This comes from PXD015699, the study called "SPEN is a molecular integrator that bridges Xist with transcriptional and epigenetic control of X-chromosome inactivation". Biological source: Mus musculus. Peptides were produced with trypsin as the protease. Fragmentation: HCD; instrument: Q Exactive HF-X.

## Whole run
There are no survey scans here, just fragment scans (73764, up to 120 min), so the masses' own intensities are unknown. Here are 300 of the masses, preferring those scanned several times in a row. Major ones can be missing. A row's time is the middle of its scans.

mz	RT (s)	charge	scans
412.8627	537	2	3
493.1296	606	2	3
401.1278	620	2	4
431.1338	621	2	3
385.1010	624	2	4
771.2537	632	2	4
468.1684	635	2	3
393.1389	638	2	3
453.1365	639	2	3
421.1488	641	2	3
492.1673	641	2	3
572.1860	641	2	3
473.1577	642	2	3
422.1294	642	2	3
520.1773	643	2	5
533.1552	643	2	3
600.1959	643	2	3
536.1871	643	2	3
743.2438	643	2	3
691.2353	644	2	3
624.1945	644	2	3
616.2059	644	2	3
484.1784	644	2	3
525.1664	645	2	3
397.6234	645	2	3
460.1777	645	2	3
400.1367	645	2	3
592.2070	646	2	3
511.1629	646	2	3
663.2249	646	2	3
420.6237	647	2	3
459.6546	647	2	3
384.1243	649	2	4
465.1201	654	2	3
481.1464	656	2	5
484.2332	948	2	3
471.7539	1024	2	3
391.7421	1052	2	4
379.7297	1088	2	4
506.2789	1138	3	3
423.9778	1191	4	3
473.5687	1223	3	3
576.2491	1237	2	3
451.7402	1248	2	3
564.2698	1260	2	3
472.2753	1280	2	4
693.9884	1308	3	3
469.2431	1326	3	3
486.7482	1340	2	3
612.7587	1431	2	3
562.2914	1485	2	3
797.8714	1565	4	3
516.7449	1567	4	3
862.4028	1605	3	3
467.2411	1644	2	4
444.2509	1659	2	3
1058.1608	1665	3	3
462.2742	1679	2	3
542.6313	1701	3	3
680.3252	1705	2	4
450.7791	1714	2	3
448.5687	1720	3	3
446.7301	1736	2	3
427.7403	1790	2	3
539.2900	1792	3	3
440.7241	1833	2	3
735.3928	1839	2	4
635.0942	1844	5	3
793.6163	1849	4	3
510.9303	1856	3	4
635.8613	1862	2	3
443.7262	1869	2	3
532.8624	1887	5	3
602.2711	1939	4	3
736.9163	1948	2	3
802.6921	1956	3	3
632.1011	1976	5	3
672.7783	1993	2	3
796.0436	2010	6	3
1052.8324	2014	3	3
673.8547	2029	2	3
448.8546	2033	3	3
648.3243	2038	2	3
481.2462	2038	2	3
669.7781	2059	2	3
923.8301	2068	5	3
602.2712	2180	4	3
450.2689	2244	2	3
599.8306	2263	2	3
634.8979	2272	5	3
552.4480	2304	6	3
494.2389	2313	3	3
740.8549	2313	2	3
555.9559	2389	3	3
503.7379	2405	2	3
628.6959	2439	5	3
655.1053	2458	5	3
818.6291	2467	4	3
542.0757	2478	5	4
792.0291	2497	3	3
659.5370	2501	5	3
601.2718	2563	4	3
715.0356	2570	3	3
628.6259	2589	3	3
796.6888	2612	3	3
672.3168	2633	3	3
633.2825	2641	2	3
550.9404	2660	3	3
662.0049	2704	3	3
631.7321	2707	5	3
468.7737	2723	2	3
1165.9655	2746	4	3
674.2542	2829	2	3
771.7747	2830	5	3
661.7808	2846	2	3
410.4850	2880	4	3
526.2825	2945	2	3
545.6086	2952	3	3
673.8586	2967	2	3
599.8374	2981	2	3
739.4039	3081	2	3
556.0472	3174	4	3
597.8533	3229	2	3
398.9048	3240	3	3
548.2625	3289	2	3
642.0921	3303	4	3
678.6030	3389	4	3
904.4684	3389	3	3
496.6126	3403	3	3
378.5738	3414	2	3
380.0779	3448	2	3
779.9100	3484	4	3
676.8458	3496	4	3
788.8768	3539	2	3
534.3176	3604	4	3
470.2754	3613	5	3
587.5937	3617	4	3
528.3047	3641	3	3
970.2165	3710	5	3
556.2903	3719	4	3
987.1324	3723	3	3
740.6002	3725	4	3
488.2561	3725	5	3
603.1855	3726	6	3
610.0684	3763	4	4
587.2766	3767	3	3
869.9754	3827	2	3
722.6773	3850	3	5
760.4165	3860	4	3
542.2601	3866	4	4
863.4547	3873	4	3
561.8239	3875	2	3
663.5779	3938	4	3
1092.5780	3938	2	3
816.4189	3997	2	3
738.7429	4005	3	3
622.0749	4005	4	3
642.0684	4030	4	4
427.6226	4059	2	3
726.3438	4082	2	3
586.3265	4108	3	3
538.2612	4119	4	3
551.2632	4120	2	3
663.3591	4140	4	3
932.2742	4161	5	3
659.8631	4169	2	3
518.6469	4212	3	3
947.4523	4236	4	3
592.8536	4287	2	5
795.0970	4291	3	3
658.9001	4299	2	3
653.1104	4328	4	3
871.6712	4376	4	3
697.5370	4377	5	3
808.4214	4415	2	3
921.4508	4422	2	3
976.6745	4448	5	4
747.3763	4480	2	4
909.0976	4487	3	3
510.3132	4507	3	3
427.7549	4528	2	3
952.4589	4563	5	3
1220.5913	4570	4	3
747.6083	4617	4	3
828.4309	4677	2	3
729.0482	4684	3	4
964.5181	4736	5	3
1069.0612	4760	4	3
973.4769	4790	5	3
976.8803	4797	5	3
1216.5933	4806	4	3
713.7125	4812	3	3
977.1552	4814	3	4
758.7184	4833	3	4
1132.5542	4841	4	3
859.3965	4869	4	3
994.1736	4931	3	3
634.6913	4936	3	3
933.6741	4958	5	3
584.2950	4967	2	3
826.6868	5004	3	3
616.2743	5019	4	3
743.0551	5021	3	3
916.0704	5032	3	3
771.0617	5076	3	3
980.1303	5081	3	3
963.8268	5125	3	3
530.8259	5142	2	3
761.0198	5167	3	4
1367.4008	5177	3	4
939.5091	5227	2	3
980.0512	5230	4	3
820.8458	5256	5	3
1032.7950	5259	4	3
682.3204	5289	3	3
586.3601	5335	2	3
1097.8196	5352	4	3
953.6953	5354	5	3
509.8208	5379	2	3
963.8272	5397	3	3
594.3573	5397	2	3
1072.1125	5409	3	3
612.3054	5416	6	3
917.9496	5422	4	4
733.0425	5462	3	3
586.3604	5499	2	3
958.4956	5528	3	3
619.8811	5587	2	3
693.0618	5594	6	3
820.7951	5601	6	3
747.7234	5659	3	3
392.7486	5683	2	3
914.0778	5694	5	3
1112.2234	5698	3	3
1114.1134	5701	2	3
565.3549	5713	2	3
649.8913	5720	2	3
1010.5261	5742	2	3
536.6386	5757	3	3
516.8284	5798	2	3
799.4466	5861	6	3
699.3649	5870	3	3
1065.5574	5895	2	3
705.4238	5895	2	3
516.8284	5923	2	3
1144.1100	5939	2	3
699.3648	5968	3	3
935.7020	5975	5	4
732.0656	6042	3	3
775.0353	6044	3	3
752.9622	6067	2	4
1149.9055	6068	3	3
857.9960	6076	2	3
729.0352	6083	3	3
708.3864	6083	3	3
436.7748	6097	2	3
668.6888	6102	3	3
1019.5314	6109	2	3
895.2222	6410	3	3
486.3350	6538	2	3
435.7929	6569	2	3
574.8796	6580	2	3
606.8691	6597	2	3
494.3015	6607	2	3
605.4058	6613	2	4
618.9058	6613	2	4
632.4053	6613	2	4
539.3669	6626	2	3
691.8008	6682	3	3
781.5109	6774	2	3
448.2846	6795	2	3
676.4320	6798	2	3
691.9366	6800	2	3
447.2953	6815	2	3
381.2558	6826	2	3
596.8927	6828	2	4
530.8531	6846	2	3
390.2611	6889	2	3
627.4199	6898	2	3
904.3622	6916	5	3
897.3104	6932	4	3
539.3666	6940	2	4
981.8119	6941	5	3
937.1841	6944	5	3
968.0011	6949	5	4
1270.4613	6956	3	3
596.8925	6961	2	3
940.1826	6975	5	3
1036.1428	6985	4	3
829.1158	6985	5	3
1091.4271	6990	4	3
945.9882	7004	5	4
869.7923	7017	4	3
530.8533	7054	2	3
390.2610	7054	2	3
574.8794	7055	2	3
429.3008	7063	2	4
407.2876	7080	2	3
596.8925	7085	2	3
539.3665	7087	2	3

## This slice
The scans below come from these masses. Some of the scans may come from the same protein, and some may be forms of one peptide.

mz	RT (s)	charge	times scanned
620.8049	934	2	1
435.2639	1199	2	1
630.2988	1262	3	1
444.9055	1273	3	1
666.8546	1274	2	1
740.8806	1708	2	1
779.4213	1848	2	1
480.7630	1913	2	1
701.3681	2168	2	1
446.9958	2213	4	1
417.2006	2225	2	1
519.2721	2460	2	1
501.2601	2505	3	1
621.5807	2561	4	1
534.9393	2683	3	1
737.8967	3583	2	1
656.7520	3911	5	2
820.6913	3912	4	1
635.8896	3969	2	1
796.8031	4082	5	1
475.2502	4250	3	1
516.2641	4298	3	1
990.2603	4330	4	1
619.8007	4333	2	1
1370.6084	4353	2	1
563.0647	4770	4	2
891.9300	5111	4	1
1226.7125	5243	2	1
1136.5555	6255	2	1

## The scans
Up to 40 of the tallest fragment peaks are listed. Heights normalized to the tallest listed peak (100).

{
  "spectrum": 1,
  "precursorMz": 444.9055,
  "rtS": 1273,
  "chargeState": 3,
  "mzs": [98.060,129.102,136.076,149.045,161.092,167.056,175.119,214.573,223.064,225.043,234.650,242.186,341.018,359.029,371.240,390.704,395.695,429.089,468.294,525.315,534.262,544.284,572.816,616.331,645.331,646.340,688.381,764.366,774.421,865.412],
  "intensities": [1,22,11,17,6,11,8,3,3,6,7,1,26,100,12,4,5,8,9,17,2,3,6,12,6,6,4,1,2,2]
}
Annotated peaks: 175.119 = y1; 371.240 = y3; 468.294 = y4; 234.650 = y4^2; 525.315 = y5; 688.381 = y6; 572.816 = y10^2; 616.331 = y11^2; 645.331 = b6; 865.412 = b8; 395.695 = b7-H2O^2; 161.092 = a2; 136.076 = immonium Y
Proposed peptide: TSGRDKYGPPVR, very high, 99%

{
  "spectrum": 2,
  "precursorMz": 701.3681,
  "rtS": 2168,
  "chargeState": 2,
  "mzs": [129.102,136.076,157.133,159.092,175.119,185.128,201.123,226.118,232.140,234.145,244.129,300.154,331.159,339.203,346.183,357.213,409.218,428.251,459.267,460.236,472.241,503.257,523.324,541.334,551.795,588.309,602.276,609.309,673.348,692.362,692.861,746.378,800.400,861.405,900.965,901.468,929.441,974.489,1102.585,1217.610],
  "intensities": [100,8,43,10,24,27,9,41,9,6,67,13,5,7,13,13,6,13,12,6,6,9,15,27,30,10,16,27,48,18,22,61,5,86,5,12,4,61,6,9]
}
Annotated peaks: 175.119 = y1; 232.140 = y2; 346.183 = y3; 459.267 = y4; 588.309 = y5; 746.378 = y7; 861.405 = y8; 974.489 = y9; 1102.585 = y10; 551.795 = y10^2; 1217.610 = y11; 609.309 = y11^2; 185.128 = b2; 300.154 = b3; 428.251 = b4; 541.334 = b5; 472.241 = b9^2; 523.324 = b5-H2O; 157.133 = a2; 692.362 = precursor-H2O^2; 692.861 = precursor-NH3^2; 244.129 = int(DK); 357.213 = int(LDK)
Proposed peptide: ALDKLDGTEINGR, very high, 99%

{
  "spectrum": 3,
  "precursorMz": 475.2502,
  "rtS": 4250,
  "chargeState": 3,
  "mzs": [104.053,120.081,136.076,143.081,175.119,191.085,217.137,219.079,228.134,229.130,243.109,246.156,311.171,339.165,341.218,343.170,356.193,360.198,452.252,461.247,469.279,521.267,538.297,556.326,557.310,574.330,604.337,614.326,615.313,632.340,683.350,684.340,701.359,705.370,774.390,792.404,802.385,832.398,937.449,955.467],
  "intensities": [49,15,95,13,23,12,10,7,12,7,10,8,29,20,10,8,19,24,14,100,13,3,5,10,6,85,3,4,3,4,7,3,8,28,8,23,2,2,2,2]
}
Annotated peaks: 175.119 = y1; 246.156 = y2; 360.198 = y3; 461.247 = y4; 574.330 = y5; 705.370 = y6; 792.404 = y7; 955.467 = y8; 243.109 = b3; 356.193 = b4; 469.279 = b5; 632.340 = b6; 229.130 = y2-NH3; 343.170 = y3-NH3; 557.310 = y5-NH3; 774.390 = y7-H2O; 937.449 = y8-H2O; 339.165 = b4-NH3; 452.252 = b5-NH3; 614.326 = b6-H2O; 615.313 = b6-NH3; 701.359 = b7-H2O; 832.398 = b8-H2O; 191.085 = int(SM-CO); 219.079 = int(SM); 228.134 = int(GGI); 341.218 = int(GGIL); 104.053 = immonium M; 136.076 = immonium Y
Proposed peptide: QGGILYSMLTNAR, very high, 99%

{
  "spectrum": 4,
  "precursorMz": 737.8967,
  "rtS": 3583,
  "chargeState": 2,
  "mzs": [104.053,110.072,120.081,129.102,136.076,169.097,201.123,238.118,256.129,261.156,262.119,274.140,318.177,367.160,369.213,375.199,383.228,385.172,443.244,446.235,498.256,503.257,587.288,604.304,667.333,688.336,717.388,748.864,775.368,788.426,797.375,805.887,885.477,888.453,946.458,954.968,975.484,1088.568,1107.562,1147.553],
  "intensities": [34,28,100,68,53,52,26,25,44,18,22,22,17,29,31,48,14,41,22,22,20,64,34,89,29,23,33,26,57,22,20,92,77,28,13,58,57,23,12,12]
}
Annotated peaks: 587.288 = y5; 688.336 = y6; 775.368 = y7; 888.453 = y8; 975.484 = y9; 1088.568 = y10; 274.140 = b3; 169.097 = b2-H2O; 256.129 = b3-H2O; 369.213 = b4-H2O
Proposed peptide: SVSLLSLSTPNSNR, very high, 99%
Further peaks fit a co-eluting peptide: KLNTHNRNEPEYNIGQPGTEIFNMPAITGAGGGGK, charge 5, m/z 737.37; its peaks: 261.156 = y3; 318.177 = y4; 375.199 = y5; 446.235 = y6; 503.257 = y7; 604.304 = y8; 717.388 = y9; 788.426 = y10; 885.477 = y11; 1107.562 = b9

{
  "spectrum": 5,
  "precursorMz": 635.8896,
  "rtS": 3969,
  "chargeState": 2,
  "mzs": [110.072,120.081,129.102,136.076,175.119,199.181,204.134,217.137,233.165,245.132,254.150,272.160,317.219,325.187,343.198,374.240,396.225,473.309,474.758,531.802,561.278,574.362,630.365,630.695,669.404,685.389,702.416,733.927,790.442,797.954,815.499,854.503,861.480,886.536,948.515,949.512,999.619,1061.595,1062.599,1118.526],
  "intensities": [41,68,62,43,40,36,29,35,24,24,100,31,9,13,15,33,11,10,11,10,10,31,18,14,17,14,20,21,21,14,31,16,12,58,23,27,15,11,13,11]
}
Annotated peaks: 204.134 = y2; 317.219 = y3; 374.240 = y4; 473.309 = y5; 574.362 = y6; 702.416 = y7; 815.499 = y8; 886.536 = y9; 999.619 = y10; 272.160 = b3; 129.102 = y1-H2O; 685.389 = y7-NH3; 343.198 = y7-NH3^2; 254.150 = b3-H2O
Proposed peptide: GTLIAIQTVGLGK, very high, 99%
Further peaks fit a co-eluting peptide: IFYHPETTQLMILSASEATVKR, charge 4, m/z 634.59; its peaks: 175.119 = y1; 561.278 = b4; 790.442 = y7; 861.480 = y8; 948.515 = y9; 1061.595 = y10

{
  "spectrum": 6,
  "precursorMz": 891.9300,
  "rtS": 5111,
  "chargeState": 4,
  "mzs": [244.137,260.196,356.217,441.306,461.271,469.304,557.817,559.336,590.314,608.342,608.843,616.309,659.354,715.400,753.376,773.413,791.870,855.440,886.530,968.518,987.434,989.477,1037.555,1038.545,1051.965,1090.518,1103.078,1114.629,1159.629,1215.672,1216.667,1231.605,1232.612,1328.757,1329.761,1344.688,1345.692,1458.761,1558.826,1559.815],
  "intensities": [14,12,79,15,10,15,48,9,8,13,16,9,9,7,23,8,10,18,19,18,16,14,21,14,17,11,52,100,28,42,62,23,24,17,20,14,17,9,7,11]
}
Annotated peaks: 461.271 = y4; 590.314 = y5; 753.376 = y6; 791.870 = y14^2; 987.434 = y17^2; 1051.965 = y18^2; 356.217 = b3; 469.304 = b4; 1159.629 = b10; 1216.667 = b11; 608.843 = b11^2; 1345.692 = b12-H2O; 441.306 = a4
Proposed peptide: LLEIDLKNGYGFVEFEDSRDADDAVYELNSK, high, 90%

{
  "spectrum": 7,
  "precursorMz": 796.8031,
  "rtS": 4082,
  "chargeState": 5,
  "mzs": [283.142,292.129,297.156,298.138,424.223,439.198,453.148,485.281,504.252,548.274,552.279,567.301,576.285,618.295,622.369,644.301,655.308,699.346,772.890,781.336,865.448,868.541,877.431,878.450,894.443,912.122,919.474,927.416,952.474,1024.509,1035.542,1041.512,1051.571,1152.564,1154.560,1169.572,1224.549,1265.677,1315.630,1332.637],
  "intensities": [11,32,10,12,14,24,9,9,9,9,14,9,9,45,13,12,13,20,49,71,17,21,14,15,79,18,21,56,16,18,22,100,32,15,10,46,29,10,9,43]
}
Annotated peaks: 1051.571 = y21^2; 919.474 = y27^3; 644.301 = b5; 927.416 = b8; 1224.549 = b11; 781.336 = b7-NH3; 297.156 = int(PQA); 298.138 = int(EPA); 655.308 = int(PQATEQ)
Proposed peptide: RQETEGPEPAEPQATEQPQMVSAEAGHLLPAAAVQAIK, low, 60%

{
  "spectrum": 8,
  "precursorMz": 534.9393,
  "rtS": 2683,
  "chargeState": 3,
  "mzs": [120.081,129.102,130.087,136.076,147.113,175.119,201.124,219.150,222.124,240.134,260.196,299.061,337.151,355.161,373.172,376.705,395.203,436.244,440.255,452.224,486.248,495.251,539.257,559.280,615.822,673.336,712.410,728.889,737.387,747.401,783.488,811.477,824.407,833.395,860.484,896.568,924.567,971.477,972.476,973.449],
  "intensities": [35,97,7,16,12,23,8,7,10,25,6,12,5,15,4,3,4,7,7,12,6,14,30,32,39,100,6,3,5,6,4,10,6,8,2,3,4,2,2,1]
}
Annotated peaks: 175.119 = y1; 395.203 = y3; 452.224 = y4; 539.257 = y5; 833.395 = y7; 495.251 = y8^2; 559.280 = y9^2; 615.822 = y10^2; 673.336 = y11^2; 737.387 = y12^2; 373.172 = b3; 971.477 = y8-H2O; 972.476 = y8-NH3; 240.134 = b2-H2O; 355.161 = b3-H2O; 376.705 = b6-H2O^2; 120.081 = immonium F; 136.076 = immonium Y
Proposed peptide: EKDIQRFFSGYGR, very high, 99%

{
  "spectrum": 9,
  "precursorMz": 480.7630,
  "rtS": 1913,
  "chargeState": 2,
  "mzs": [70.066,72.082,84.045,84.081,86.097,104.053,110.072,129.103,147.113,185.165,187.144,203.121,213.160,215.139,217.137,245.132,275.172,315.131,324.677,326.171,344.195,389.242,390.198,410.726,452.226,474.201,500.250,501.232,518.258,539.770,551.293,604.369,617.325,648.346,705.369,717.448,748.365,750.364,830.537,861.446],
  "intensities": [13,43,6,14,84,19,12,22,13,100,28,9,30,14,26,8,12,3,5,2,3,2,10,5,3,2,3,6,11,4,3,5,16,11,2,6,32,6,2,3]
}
Annotated peaks: 147.113 = y1; 275.172 = y3; 390.198 = y4; 518.258 = y5; 617.325 = y6; 748.365 = y7; 861.446 = y8; 213.160 = b2; 129.103 = y1-H2O; 500.250 = y5-H2O; 501.232 = y5-NH3; 185.165 = a2; 217.137 = int(IM-CO); 245.132 = int(IM); 315.131 = int(QDA); 474.201 = int(MVQD); 72.082 = immonium V; 84.045 = immonium Q-NH3; 84.081 = immonium K-NH3; 86.097 = immonium L/I; 104.053 = immonium M
Proposed peptide: VIMVQDAGK, very high, 99%

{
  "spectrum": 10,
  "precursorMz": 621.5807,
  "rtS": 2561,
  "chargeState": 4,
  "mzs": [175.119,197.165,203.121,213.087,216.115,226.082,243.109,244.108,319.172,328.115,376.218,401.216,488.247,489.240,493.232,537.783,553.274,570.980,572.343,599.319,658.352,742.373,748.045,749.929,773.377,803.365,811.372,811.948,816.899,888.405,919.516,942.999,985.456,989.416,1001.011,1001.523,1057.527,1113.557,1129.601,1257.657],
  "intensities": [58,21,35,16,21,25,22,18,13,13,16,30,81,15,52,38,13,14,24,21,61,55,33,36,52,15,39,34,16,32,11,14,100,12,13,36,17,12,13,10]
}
Annotated peaks: 175.119 = y1; 401.216 = y3; 488.247 = y4; 658.352 = y6; 773.377 = y7; 888.405 = y8; 985.456 = y9; 493.232 = y9^2; 1113.557 = y10; 942.999 = y17^2; 1057.527 = y19^2; 748.045 = y20^3; 599.319 = b5; 749.929 = b13^2; 570.980 = b15^3; 742.373 = y13-H2O^2; 213.087 = int(PD); 243.109 = int(QN); 328.115 = int(PDD)
Proposed peptide: KIQNDAGVRIQFKPDDGISPER, very high, 99%

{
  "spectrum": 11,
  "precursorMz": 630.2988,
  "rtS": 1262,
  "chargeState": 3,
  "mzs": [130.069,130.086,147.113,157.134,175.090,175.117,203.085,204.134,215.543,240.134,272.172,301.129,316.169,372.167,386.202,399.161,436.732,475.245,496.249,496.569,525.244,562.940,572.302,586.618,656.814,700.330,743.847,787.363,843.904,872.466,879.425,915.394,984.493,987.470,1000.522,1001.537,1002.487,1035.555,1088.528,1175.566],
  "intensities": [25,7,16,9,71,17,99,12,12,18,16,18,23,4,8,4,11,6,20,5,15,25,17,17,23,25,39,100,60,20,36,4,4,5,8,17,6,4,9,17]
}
Annotated peaks: 147.113 = y1; 204.134 = y2; 572.302 = y6; 872.466 = y9; 436.732 = y9^2; 1088.528 = y11; 1175.566 = y12; 656.814 = y13^2; 700.330 = y14^2; 743.847 = y15^2; 787.363 = y16^2; 525.244 = y16^3; 843.904 = y17^2; 562.940 = y17^3; 879.425 = y18^2; 586.618 = y18^3; 203.085 = b2; 316.169 = b3; 130.086 = y1-NH3; 175.090 = a2; 399.161 = int(SSSH)
Proposed peptide: MALSSSHSSEGRSPPSSGK, very high, 99%

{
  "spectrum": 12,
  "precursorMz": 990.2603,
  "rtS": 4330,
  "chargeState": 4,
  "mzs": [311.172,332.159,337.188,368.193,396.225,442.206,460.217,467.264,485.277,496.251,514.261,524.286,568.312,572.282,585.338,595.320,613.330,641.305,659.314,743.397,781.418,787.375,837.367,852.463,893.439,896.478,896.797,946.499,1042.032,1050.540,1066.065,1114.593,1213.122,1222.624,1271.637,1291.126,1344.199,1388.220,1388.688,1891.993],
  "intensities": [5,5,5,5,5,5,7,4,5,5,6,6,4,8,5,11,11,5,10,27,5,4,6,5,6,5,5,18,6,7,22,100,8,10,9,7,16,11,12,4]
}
Annotated peaks: 1891.993 = y17; 946.499 = y17^2; 1066.065 = y20^2; 1114.593 = y21^2; 743.397 = y21^3; 1344.199 = y25^2; 896.478 = y25^3; 485.277 = b6; 613.330 = b8; 781.418 = b10; 852.463 = b11; 1271.637 = b15; 1213.122 = y23-H2O^2; 467.264 = b6-H2O; 524.286 = b7-H2O; 595.320 = b8-H2O; 585.338 = a8; 311.172 = int(APAA); 332.159 = int(SPF); 337.188 = int(PPAA); 396.225 = int(PNIA); 460.217 = int(QSPF); 572.282 = int(PAAFGQ)
Proposed peptide: VGGASLGAPAAFGQSPFSQPPAAPHQNTFPPRGFPNIAAK, low, 60%

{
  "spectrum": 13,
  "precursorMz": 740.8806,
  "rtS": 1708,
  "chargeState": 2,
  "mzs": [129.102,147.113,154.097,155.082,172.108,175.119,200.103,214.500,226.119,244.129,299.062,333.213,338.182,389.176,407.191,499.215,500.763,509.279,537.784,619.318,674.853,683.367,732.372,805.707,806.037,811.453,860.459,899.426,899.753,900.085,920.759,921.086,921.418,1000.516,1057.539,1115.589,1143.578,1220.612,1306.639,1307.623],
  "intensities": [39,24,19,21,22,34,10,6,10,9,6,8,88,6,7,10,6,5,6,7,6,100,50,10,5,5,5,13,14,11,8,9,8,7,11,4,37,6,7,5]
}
Annotated peaks: 175.119 = y1; 338.182 = y2; 509.279 = y8^2; 537.784 = y9^2; 619.318 = y10^2; 683.367 = y11^2; 244.129 = b2; 407.191 = b3; 1143.578 = b10; 1306.639 = b11; 1000.516 = y8-NH3; 500.763 = y8-NH3^2; 1057.539 = y9-NH3; 1220.612 = y10-NH3; 674.853 = y11-NH3^2; 226.119 = b2-H2O; 1115.589 = a10; 732.372 = precursor-NH3^2; 155.082 = int(GP)
Proposed peptide: DKYGPPVRTEYR, very high, 99%

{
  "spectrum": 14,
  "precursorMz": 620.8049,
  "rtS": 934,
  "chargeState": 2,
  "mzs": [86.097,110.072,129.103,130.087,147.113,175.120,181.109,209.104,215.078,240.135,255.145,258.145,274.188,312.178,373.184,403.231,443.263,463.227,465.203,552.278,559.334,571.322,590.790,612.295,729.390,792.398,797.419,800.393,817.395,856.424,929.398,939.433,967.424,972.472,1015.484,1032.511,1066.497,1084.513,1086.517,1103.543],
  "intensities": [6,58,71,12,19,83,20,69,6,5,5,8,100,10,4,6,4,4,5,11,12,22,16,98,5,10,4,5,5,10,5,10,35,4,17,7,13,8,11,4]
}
Annotated peaks: 175.120 = y1; 274.188 = y2; 403.231 = y3; 559.334 = y4; 1032.511 = y8; 1103.543 = y9; 552.278 = y9^2; 209.104 = b2; 967.424 = b8; 1066.497 = b9; 800.393 = y6-NH3; 1015.484 = y8-NH3; 1086.517 = y9-NH3; 181.109 = a2; 939.433 = a8; 612.295 = precursor-NH3^2; 110.072 = immonium H
Proposed peptide: HASQEEREVR, very high, 99%

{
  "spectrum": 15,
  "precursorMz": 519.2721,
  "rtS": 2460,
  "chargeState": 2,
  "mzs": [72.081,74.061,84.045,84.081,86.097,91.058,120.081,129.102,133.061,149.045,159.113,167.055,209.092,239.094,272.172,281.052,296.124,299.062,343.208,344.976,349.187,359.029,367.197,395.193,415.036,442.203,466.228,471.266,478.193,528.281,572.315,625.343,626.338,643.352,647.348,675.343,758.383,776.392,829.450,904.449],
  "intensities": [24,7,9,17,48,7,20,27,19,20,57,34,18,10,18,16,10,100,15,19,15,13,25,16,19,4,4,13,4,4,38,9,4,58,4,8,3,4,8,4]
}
Annotated peaks: 272.172 = y2; 343.208 = y3; 471.266 = y4; 572.315 = y5; 643.352 = y6; 829.450 = y8; 209.092 = b2; 296.124 = b3; 395.193 = b4; 466.228 = b5; 625.343 = y6-H2O; 84.045 = a1; 367.197 = a4; 72.081 = immonium V; 74.061 = immonium T
Proposed peptide: [Gln->pyro-Glu]-QPSVATQAPR, very high, 99%

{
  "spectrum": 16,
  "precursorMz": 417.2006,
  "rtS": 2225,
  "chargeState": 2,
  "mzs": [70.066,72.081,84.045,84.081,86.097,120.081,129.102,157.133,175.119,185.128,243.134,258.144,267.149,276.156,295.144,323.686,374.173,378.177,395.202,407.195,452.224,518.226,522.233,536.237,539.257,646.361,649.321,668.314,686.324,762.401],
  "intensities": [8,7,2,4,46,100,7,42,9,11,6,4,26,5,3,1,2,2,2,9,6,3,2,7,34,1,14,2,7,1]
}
Compared with scan 8, this peptide measures about 769.41 Da lighter. Shared peaks include that scan's y1, y3, y4 and y5.
Annotated peaks: 175.119 = y1; 395.202 = y3; 452.224 = y4; 539.257 = y5; 686.324 = y6; 295.144 = b2; 378.177 = y3-NH3; 522.233 = y5-NH3; 668.314 = y6-H2O; 267.149 = a2; 120.081 = immonium F
Proposed peptide: FFSGYGR, very high, 99%
Further peaks fit a co-eluting peptide: ALIEMEK, charge 2, m/z 417.23; its peaks: 185.128 = b2; 276.156 = y2; 407.195 = y3; 536.237 = y4; 649.321 = y5; 762.401 = y6

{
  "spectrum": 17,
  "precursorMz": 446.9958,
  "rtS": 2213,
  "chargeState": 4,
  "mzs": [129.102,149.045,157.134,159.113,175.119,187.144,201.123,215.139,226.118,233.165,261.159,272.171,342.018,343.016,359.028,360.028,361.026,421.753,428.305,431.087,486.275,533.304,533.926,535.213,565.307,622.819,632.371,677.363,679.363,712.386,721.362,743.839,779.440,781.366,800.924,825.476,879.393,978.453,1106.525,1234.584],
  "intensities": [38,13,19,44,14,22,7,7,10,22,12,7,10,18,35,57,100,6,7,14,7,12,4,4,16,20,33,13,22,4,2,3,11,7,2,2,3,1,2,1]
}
Annotated peaks: 175.119 = y1; 421.753 = y7^2; 486.275 = y8^2; 565.307 = y10^2; 622.819 = y11^2; 679.363 = y12^2; 800.924 = y14^2; 712.386 = y6-NH3; 825.476 = y7-NH3; 157.134 = a2
Proposed peptide: ALDKLDGTEINGRNIR, high, 90%

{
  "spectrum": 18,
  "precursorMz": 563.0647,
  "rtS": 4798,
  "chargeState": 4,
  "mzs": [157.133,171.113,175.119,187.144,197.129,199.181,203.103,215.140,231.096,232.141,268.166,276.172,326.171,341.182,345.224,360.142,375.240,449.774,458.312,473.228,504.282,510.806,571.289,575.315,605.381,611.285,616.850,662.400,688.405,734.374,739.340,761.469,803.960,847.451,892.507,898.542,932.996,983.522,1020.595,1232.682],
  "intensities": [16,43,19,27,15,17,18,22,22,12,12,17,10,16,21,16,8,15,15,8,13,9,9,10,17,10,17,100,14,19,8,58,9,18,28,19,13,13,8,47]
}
Annotated peaks: 175.119 = y1; 232.141 = y2; 345.224 = y3; 458.312 = y4; 605.381 = y5; 662.400 = y6; 761.469 = y7; 892.507 = y8; 1020.595 = y9; 510.806 = y9^2; 1232.682 = y11; 616.850 = y11^2; 803.960 = y14^2; 932.996 = y16^2; 983.522 = y17^2; 171.113 = b2; 187.144 = int(IT-CO); 197.129 = int(VP); 203.103 = int(TE-CO); 215.140 = int(IT); 231.096 = int(TE); 276.172 = int(FK); 341.182 = int(PDK); 360.142 = int(TEE); 375.240 = int(FKV); 473.228 = int(ITEE); 504.282 = int(EFKV); 571.289 = int(PDKMV)
Proposed peptide: AVITEEFKVPDKMVGFIIGR, very high, 99%

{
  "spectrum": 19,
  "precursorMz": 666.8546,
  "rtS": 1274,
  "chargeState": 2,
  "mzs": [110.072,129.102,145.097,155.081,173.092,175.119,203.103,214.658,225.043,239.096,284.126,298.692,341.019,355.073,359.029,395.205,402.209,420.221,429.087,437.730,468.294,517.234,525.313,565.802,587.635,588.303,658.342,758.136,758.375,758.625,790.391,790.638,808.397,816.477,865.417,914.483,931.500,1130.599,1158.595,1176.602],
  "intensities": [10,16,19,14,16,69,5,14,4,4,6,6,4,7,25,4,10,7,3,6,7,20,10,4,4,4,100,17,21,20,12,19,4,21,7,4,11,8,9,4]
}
The same neutral mass as scan 1, in a different charge state and at about the same time. Recurring here: that scan's b8, y1, y4 and y5.
Annotated peaks: 175.119 = y1; 468.294 = y4; 525.313 = y5; 816.477 = y7; 931.500 = y8; 402.209 = b4; 517.234 = b5; 808.397 = b7; 865.417 = b8; 1158.595 = b11; 914.483 = y8-NH3; 790.391 = b7-H2O; 1130.599 = a11; 658.342 = precursor-NH3^2; 155.081 = int(GP)
Proposed peptide: TSGRDKYGPPVR, high, 90%

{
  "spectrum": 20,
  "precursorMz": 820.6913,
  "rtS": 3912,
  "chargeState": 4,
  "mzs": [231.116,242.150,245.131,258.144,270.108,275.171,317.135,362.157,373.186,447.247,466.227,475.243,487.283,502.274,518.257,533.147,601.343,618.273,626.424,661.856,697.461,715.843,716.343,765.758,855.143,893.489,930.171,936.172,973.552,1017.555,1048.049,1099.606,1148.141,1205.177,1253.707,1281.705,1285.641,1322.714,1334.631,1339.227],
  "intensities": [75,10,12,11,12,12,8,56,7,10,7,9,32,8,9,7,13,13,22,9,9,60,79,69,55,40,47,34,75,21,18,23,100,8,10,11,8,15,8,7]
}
Annotated peaks: 502.274 = y4; 601.343 = y5; 973.552 = y8; 487.283 = y8^2; 1099.606 = y20^2; 1148.141 = y21^2; 765.758 = y21^3; 1281.705 = y24^2; 1339.227 = y25^2; 231.116 = b2; 362.157 = b3; 475.243 = b4; 1017.555 = b19^2; 447.247 = a4; 242.150 = int(IQ); 245.131 = int(MI); 270.108 = int(DGP)
Proposed peptide: MVMIQDGPLPTGADKPLRITGDPFKVQQAR, high, 90%

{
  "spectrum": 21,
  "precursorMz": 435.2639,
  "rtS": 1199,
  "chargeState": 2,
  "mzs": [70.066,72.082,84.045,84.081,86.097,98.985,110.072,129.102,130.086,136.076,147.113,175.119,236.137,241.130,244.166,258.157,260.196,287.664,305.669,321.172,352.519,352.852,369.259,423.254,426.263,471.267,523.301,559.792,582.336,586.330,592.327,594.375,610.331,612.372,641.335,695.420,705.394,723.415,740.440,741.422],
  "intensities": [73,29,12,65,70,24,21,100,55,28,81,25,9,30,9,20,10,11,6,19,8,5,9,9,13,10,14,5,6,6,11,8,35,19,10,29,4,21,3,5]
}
Annotated peaks: 147.113 = y1; 260.196 = y2; 612.372 = y6; 258.157 = b2; 523.301 = b5; 610.331 = b6; 305.669 = b6^2; 723.415 = b7; 129.102 = y1-H2O; 130.086 = y1-NH3; 241.130 = b2-NH3; 592.327 = b6-H2O; 582.336 = a6; 695.420 = a7; 426.263 = precursor-H2O^2; 70.066 = immonium P; 84.081 = immonium K-NH3; 86.097 = immonium L/I
Proposed peptide: TRPPASLK, high, 95%

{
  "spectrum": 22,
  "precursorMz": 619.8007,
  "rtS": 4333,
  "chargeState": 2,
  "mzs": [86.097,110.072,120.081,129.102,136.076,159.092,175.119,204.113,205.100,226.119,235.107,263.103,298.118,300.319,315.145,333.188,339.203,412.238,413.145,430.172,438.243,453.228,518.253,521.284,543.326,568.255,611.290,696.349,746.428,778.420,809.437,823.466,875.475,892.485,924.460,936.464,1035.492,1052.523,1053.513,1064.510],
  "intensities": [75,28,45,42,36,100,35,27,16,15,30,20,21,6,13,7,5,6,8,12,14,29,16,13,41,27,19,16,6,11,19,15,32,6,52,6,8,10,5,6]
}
Annotated peaks: 175.119 = y1; 453.228 = y3; 568.255 = y4; 696.349 = y5; 809.437 = y6; 924.460 = y7; 1052.523 = y8; 315.145 = b2; 430.172 = b3; 1035.492 = y8-NH3; 518.253 = y8-NH3^2; 298.118 = b2-NH3; 413.145 = b3-NH3; 611.290 = precursor-NH3^2; 235.107 = int(DF-CO); 263.103 = int(DF); 86.097 = immonium L/I; 120.081 = immonium F; 159.092 = immonium W
Proposed peptide: WQDLKDFMR, very high, 99%

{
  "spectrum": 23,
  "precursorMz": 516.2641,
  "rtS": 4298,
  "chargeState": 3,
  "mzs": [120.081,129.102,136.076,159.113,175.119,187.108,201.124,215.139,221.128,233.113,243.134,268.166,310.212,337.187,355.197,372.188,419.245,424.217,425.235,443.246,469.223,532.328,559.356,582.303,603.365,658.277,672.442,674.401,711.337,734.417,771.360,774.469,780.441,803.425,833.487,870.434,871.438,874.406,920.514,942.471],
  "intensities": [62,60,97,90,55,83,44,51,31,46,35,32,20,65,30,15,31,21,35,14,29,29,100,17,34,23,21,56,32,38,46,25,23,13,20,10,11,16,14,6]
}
Annotated peaks: no assignments
Proposed peptide: unassigned

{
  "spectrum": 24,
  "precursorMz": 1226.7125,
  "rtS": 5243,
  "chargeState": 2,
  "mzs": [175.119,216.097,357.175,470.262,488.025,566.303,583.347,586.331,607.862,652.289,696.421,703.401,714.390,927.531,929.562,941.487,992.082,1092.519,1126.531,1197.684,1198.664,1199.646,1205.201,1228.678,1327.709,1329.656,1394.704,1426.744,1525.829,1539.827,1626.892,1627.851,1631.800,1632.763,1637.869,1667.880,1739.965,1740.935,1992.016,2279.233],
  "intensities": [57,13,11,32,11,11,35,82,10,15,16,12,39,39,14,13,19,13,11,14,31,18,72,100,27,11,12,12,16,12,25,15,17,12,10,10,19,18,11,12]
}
Annotated peaks: 175.119 = y1; 703.401 = y7; 929.562 = y9; 607.862 = y11^2; 992.082 = y18^2; 470.262 = b4; 583.347 = b5; 696.421 = b6; 1197.684 = y11-NH3; 1525.829 = y14-NH3; 1626.892 = y15-NH3; 1739.965 = y16-NH3; 357.175 = int(INE)
Proposed peptide: IINELILTAQEREILGGLTVTR, high, 90%

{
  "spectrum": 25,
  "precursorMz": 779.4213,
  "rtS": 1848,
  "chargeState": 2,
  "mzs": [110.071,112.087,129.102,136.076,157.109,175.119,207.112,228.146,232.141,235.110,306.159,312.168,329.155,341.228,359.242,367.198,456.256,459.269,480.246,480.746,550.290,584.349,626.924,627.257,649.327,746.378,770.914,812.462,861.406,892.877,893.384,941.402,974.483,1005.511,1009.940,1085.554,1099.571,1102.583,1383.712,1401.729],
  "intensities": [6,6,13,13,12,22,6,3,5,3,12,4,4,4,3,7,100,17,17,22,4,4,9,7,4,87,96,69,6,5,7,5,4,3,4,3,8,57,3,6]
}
Against scan 2, the neutral mass is about 156.11 Da heavier. Shared peaks include scan 2's y1, y2, y4, y7, y8, y9 and y10. Shifted by that mass, divided by the ion's charge: that scan's b2 to 341.228 (b3 here), b3 to 456.256 (b4 here), b4 to 584.349 (b5 here), b9^2 to 550.290 (b10^2 here).
Annotated peaks: 175.119 = y1; 232.141 = y2; 459.269 = y4; 746.378 = y7; 861.406 = y8; 974.483 = y9; 1102.583 = y10; 1401.729 = y13; 228.146 = b2; 341.228 = b3; 456.256 = b4; 584.349 = b5; 812.462 = b7; 1099.571 = b10; 550.290 = b10^2; 1383.712 = b13; 157.109 = y1-H2O; 329.155 = y3-NH3; 1085.554 = y10-NH3; 770.914 = precursor-NH3^2; 112.087 = immonium R-NH3
Proposed peptide: RALDKLDGTEINGR, very high, 99%

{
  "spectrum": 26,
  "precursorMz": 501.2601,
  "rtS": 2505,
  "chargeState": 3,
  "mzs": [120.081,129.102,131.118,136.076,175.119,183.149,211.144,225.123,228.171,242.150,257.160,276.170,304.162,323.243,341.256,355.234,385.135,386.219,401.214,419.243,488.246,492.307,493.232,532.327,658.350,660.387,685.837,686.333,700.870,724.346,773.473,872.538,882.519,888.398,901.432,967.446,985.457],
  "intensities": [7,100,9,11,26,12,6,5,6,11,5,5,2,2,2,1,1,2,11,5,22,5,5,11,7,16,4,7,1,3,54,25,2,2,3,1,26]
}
Against scan 10, this peptide measures about 981.54 Da lighter. Recurring here: that scan's y1, y3, y4, y6, y8, y9 and y9^2.
Annotated peaks: 175.119 = y1; 304.162 = y2; 401.214 = y3; 488.246 = y4; 658.350 = y6; 888.398 = y8; 985.457 = y9; 493.232 = y9^2; 242.150 = b2; 901.432 = b8; 967.446 = y9-H2O; 685.837 = y12-H2O^2; 686.333 = y12-NH3^2; 225.123 = b2-NH3; 385.135 = int(PDDG); 120.081 = immonium F
Proposed peptide: IQFKPDDGISPER, very high, 99%
Further peaks fit a co-eluting peptide: KVLQLMLR, charge 2, m/z 500.82; its peaks: 228.171 = b2; 341.256 = b3; 419.243 = y3; 532.327 = y4; 660.387 = y5; 773.473 = y6; 872.538 = y7

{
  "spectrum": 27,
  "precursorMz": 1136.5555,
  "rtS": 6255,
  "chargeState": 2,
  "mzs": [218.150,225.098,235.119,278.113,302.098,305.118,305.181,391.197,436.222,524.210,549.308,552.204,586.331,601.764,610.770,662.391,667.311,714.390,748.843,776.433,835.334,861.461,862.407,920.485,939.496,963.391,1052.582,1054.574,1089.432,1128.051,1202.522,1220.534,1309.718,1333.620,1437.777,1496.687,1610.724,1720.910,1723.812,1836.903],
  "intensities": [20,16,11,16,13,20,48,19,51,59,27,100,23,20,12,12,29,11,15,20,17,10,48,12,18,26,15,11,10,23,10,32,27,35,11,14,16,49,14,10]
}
Annotated peaks: 218.150 = y2; 305.181 = y3; 436.222 = y4; 549.308 = y5; 662.391 = y6; 776.433 = y7; 939.496 = y8; 1052.582 = y9; 1309.718 = y12; 1437.777 = y13; 1720.910 = y15; 552.204 = b5; 835.334 = b7; 963.391 = b8; 1220.534 = b11; 610.770 = b11^2; 1333.620 = b12; 667.311 = b12^2; 1496.687 = b13; 748.843 = b13^2; 1610.724 = b14; 1723.812 = b15; 862.407 = b15^2; 1836.903 = b16; 920.485 = y16-H2O^2; 1089.432 = b10-H2O; 1202.522 = b11-H2O; 601.764 = b11-H2O^2; 524.210 = a5; 1128.051 = precursor-NH3^2; 235.119 = int(HP); 278.113 = int(YN); 302.098 = int(GED); 391.197 = int(LYN)
Proposed peptide: [Acetyl]-AGEDHPWQGSILYNLLMSAK, very high, 99%

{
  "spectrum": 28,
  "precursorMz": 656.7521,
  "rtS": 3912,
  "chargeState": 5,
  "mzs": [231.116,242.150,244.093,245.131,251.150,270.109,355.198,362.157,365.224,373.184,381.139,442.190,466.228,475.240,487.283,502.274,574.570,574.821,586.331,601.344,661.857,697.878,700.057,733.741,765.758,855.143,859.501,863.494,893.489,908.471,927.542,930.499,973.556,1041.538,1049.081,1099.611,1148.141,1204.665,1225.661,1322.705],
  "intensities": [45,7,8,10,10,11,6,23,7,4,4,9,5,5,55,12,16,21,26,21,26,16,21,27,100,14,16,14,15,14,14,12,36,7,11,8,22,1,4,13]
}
Same neutral mass as scan 20, at another charge and at about the same time. Shared peaks include that scan's b4, y4, y5, y8, y8^2, y20^2, y21^2 and y21^3.
Annotated peaks: 502.274 = y4; 601.344 = y5; 365.224 = y6^2; 973.556 = y8; 487.283 = y8^2; 863.494 = y15^2; 927.542 = y16^2; 1049.081 = y19^2; 1099.611 = y20^2; 1148.141 = y21^2; 765.758 = y21^3; 1204.665 = y22^2; 231.116 = b2; 362.157 = b3; 475.240 = b4; 242.150 = int(IQ); 244.093 = int(QD); 245.131 = int(MI); 270.109 = int(DGP); 442.190 = int(PTGAD)
Proposed peptide: MVMIQDGPLPTGADKPLRITGDPFKVQQAR, high, 90%

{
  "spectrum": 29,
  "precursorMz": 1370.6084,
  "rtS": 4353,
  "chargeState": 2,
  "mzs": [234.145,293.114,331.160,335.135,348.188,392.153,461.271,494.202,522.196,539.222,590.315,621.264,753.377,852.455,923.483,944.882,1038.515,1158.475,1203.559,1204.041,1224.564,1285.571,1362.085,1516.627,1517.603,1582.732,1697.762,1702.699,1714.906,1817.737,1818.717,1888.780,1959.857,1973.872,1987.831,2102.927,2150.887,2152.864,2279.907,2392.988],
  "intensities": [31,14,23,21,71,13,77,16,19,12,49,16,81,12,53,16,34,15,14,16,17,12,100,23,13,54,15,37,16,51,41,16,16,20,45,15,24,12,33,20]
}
Against scan 6, the neutral mass is about 824.49 Da lighter. Recurring here: that scan's y4, y5 and y6. Moved by the same mass: that scan's b10 to 335.135 (b3 here).
Annotated peaks: 234.145 = y2; 348.188 = y3; 461.271 = y4; 590.315 = y5; 753.377 = y6; 852.455 = y7; 923.483 = y8; 1038.515 = y9; 1224.564 = y11; 1582.732 = y14; 1697.762 = y15; 1973.872 = y17; 2102.927 = y18; 335.135 = b3; 392.153 = b4; 539.222 = b5; 1158.475 = b10; 1516.627 = b13; 1702.699 = b15; 1817.737 = b16; 1888.780 = b17; 944.882 = b17^2; 1987.831 = b18; 2150.887 = b19; 2279.907 = b20; 2392.988 = b21; 331.160 = y3-NH3; 522.196 = b5-NH3; 621.264 = b6-NH3; 1362.085 = precursor-NH3^2; 293.114 = int(YE)
Proposed peptide: NGYGFVEFEDSRDADDAVYELNSK, very high, 99%

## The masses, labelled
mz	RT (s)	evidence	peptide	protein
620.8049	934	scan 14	HASQEEREVR	Nr0b1
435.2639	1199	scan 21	TRPPASLK	Ect2
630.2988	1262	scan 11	MALSSSHSSEGRSPPSSGK	Ect2
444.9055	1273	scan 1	TSGRDKYGPPVR	Srsf6
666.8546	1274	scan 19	TSGRDKYGPPVR	Srsf6
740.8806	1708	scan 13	DKYGPPVRTEYR	Srsf6
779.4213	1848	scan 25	RALDKLDGTEINGR	Srsf6
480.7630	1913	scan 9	VIMVQDAGK	Ect2
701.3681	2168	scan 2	ALDKLDGTEINGR	Srsf6
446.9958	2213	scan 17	ALDKLDGTEINGRNIR	Srsf6
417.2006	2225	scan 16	FFSGYGR	Srsf6
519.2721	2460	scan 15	[Gln->pyro-Glu]-QPSVATQAPR	Nr0b1
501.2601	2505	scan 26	IQFKPDDGISPER	Fubp3
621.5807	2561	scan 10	KIQNDAGVRIQFKPDDGISPER	Fubp3
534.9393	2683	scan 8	EKDIQRFFSGYGR	Srsf6
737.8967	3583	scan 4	SVSLLSLSTPNSNR	Ect2
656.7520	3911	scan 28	MVMIQDGPLPTGADKPLRITGDPFKVQQAR	Fubp3
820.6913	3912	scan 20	MVMIQDGPLPTGADKPLRITGDPFKVQQAR	Fubp3
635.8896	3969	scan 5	GTLIAIQTVGLGK	Setdb1
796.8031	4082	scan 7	RQETEGPEPAEPQATEQPQMVSAEAGHLLPAAAVQAIK (uncertain)	Nr0b1, if the peptide is right
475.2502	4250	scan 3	QGGILYSMLTNAR	Nr0b1
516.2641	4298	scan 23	not assigned	-
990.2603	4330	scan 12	VGGASLGAPAAFGQSPFSQPPAAPHQNTFPPRGFPNIAAK (uncertain)	Fubp3, if the peptide is right
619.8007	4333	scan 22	WQDLKDFMR	Srsf6 (or a close relative)
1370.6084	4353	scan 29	NGYGFVEFEDSRDADDAVYELNSK	Srsf6
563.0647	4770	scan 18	AVITEEFKVPDKMVGFIIGR	Fubp3
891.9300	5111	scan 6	LLEIDLKNGYGFVEFEDSRDADDAVYELNSK	Srsf6
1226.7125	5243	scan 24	IINELILTAQEREILGGLTVTR	Fubp3
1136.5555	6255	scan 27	[Acetyl]-AGEDHPWQGSILYNLLMSAK	Nr0b1

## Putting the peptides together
- Scans 1, 2, 6, 8, 13, 16, 17, 19, 22, 25 and 29: 10 peptides of Serine/arginine-rich splicing factor 6 (Srsf6, Q3TWW8). These scans cover residues 15-58, 96-111, 123-131 and 161-177 of its 339 residues. 1 of the peptides could also come from a close relative.
- Scans 3, 14, 15 and 27: 4 peptides of Nuclear receptor subfamily 0 group B member 1 (Nr0b1, Q61066). These scans cover residues 2-21, 24-33 and 76-98 of its 472 residues. Scan 7 may belong here too.
- Scans 4, 9, 11 and 21: 4 peptides of Protein ECT2 (Ect2, Q07139). These scans cover residues 53-61, 365-378, 721-728 and 853-871 of its 913 residues.
- Scans 10, 18, 20, 24, 26 and 28: 5 peptides of Far upstream element (FUSE) binding protein 3 (Fubp3, Q3TIX6). These scans cover residues 76-95, 196-225, 278-299 and 316-337 of its 575 residues. Scan 12 may belong here too.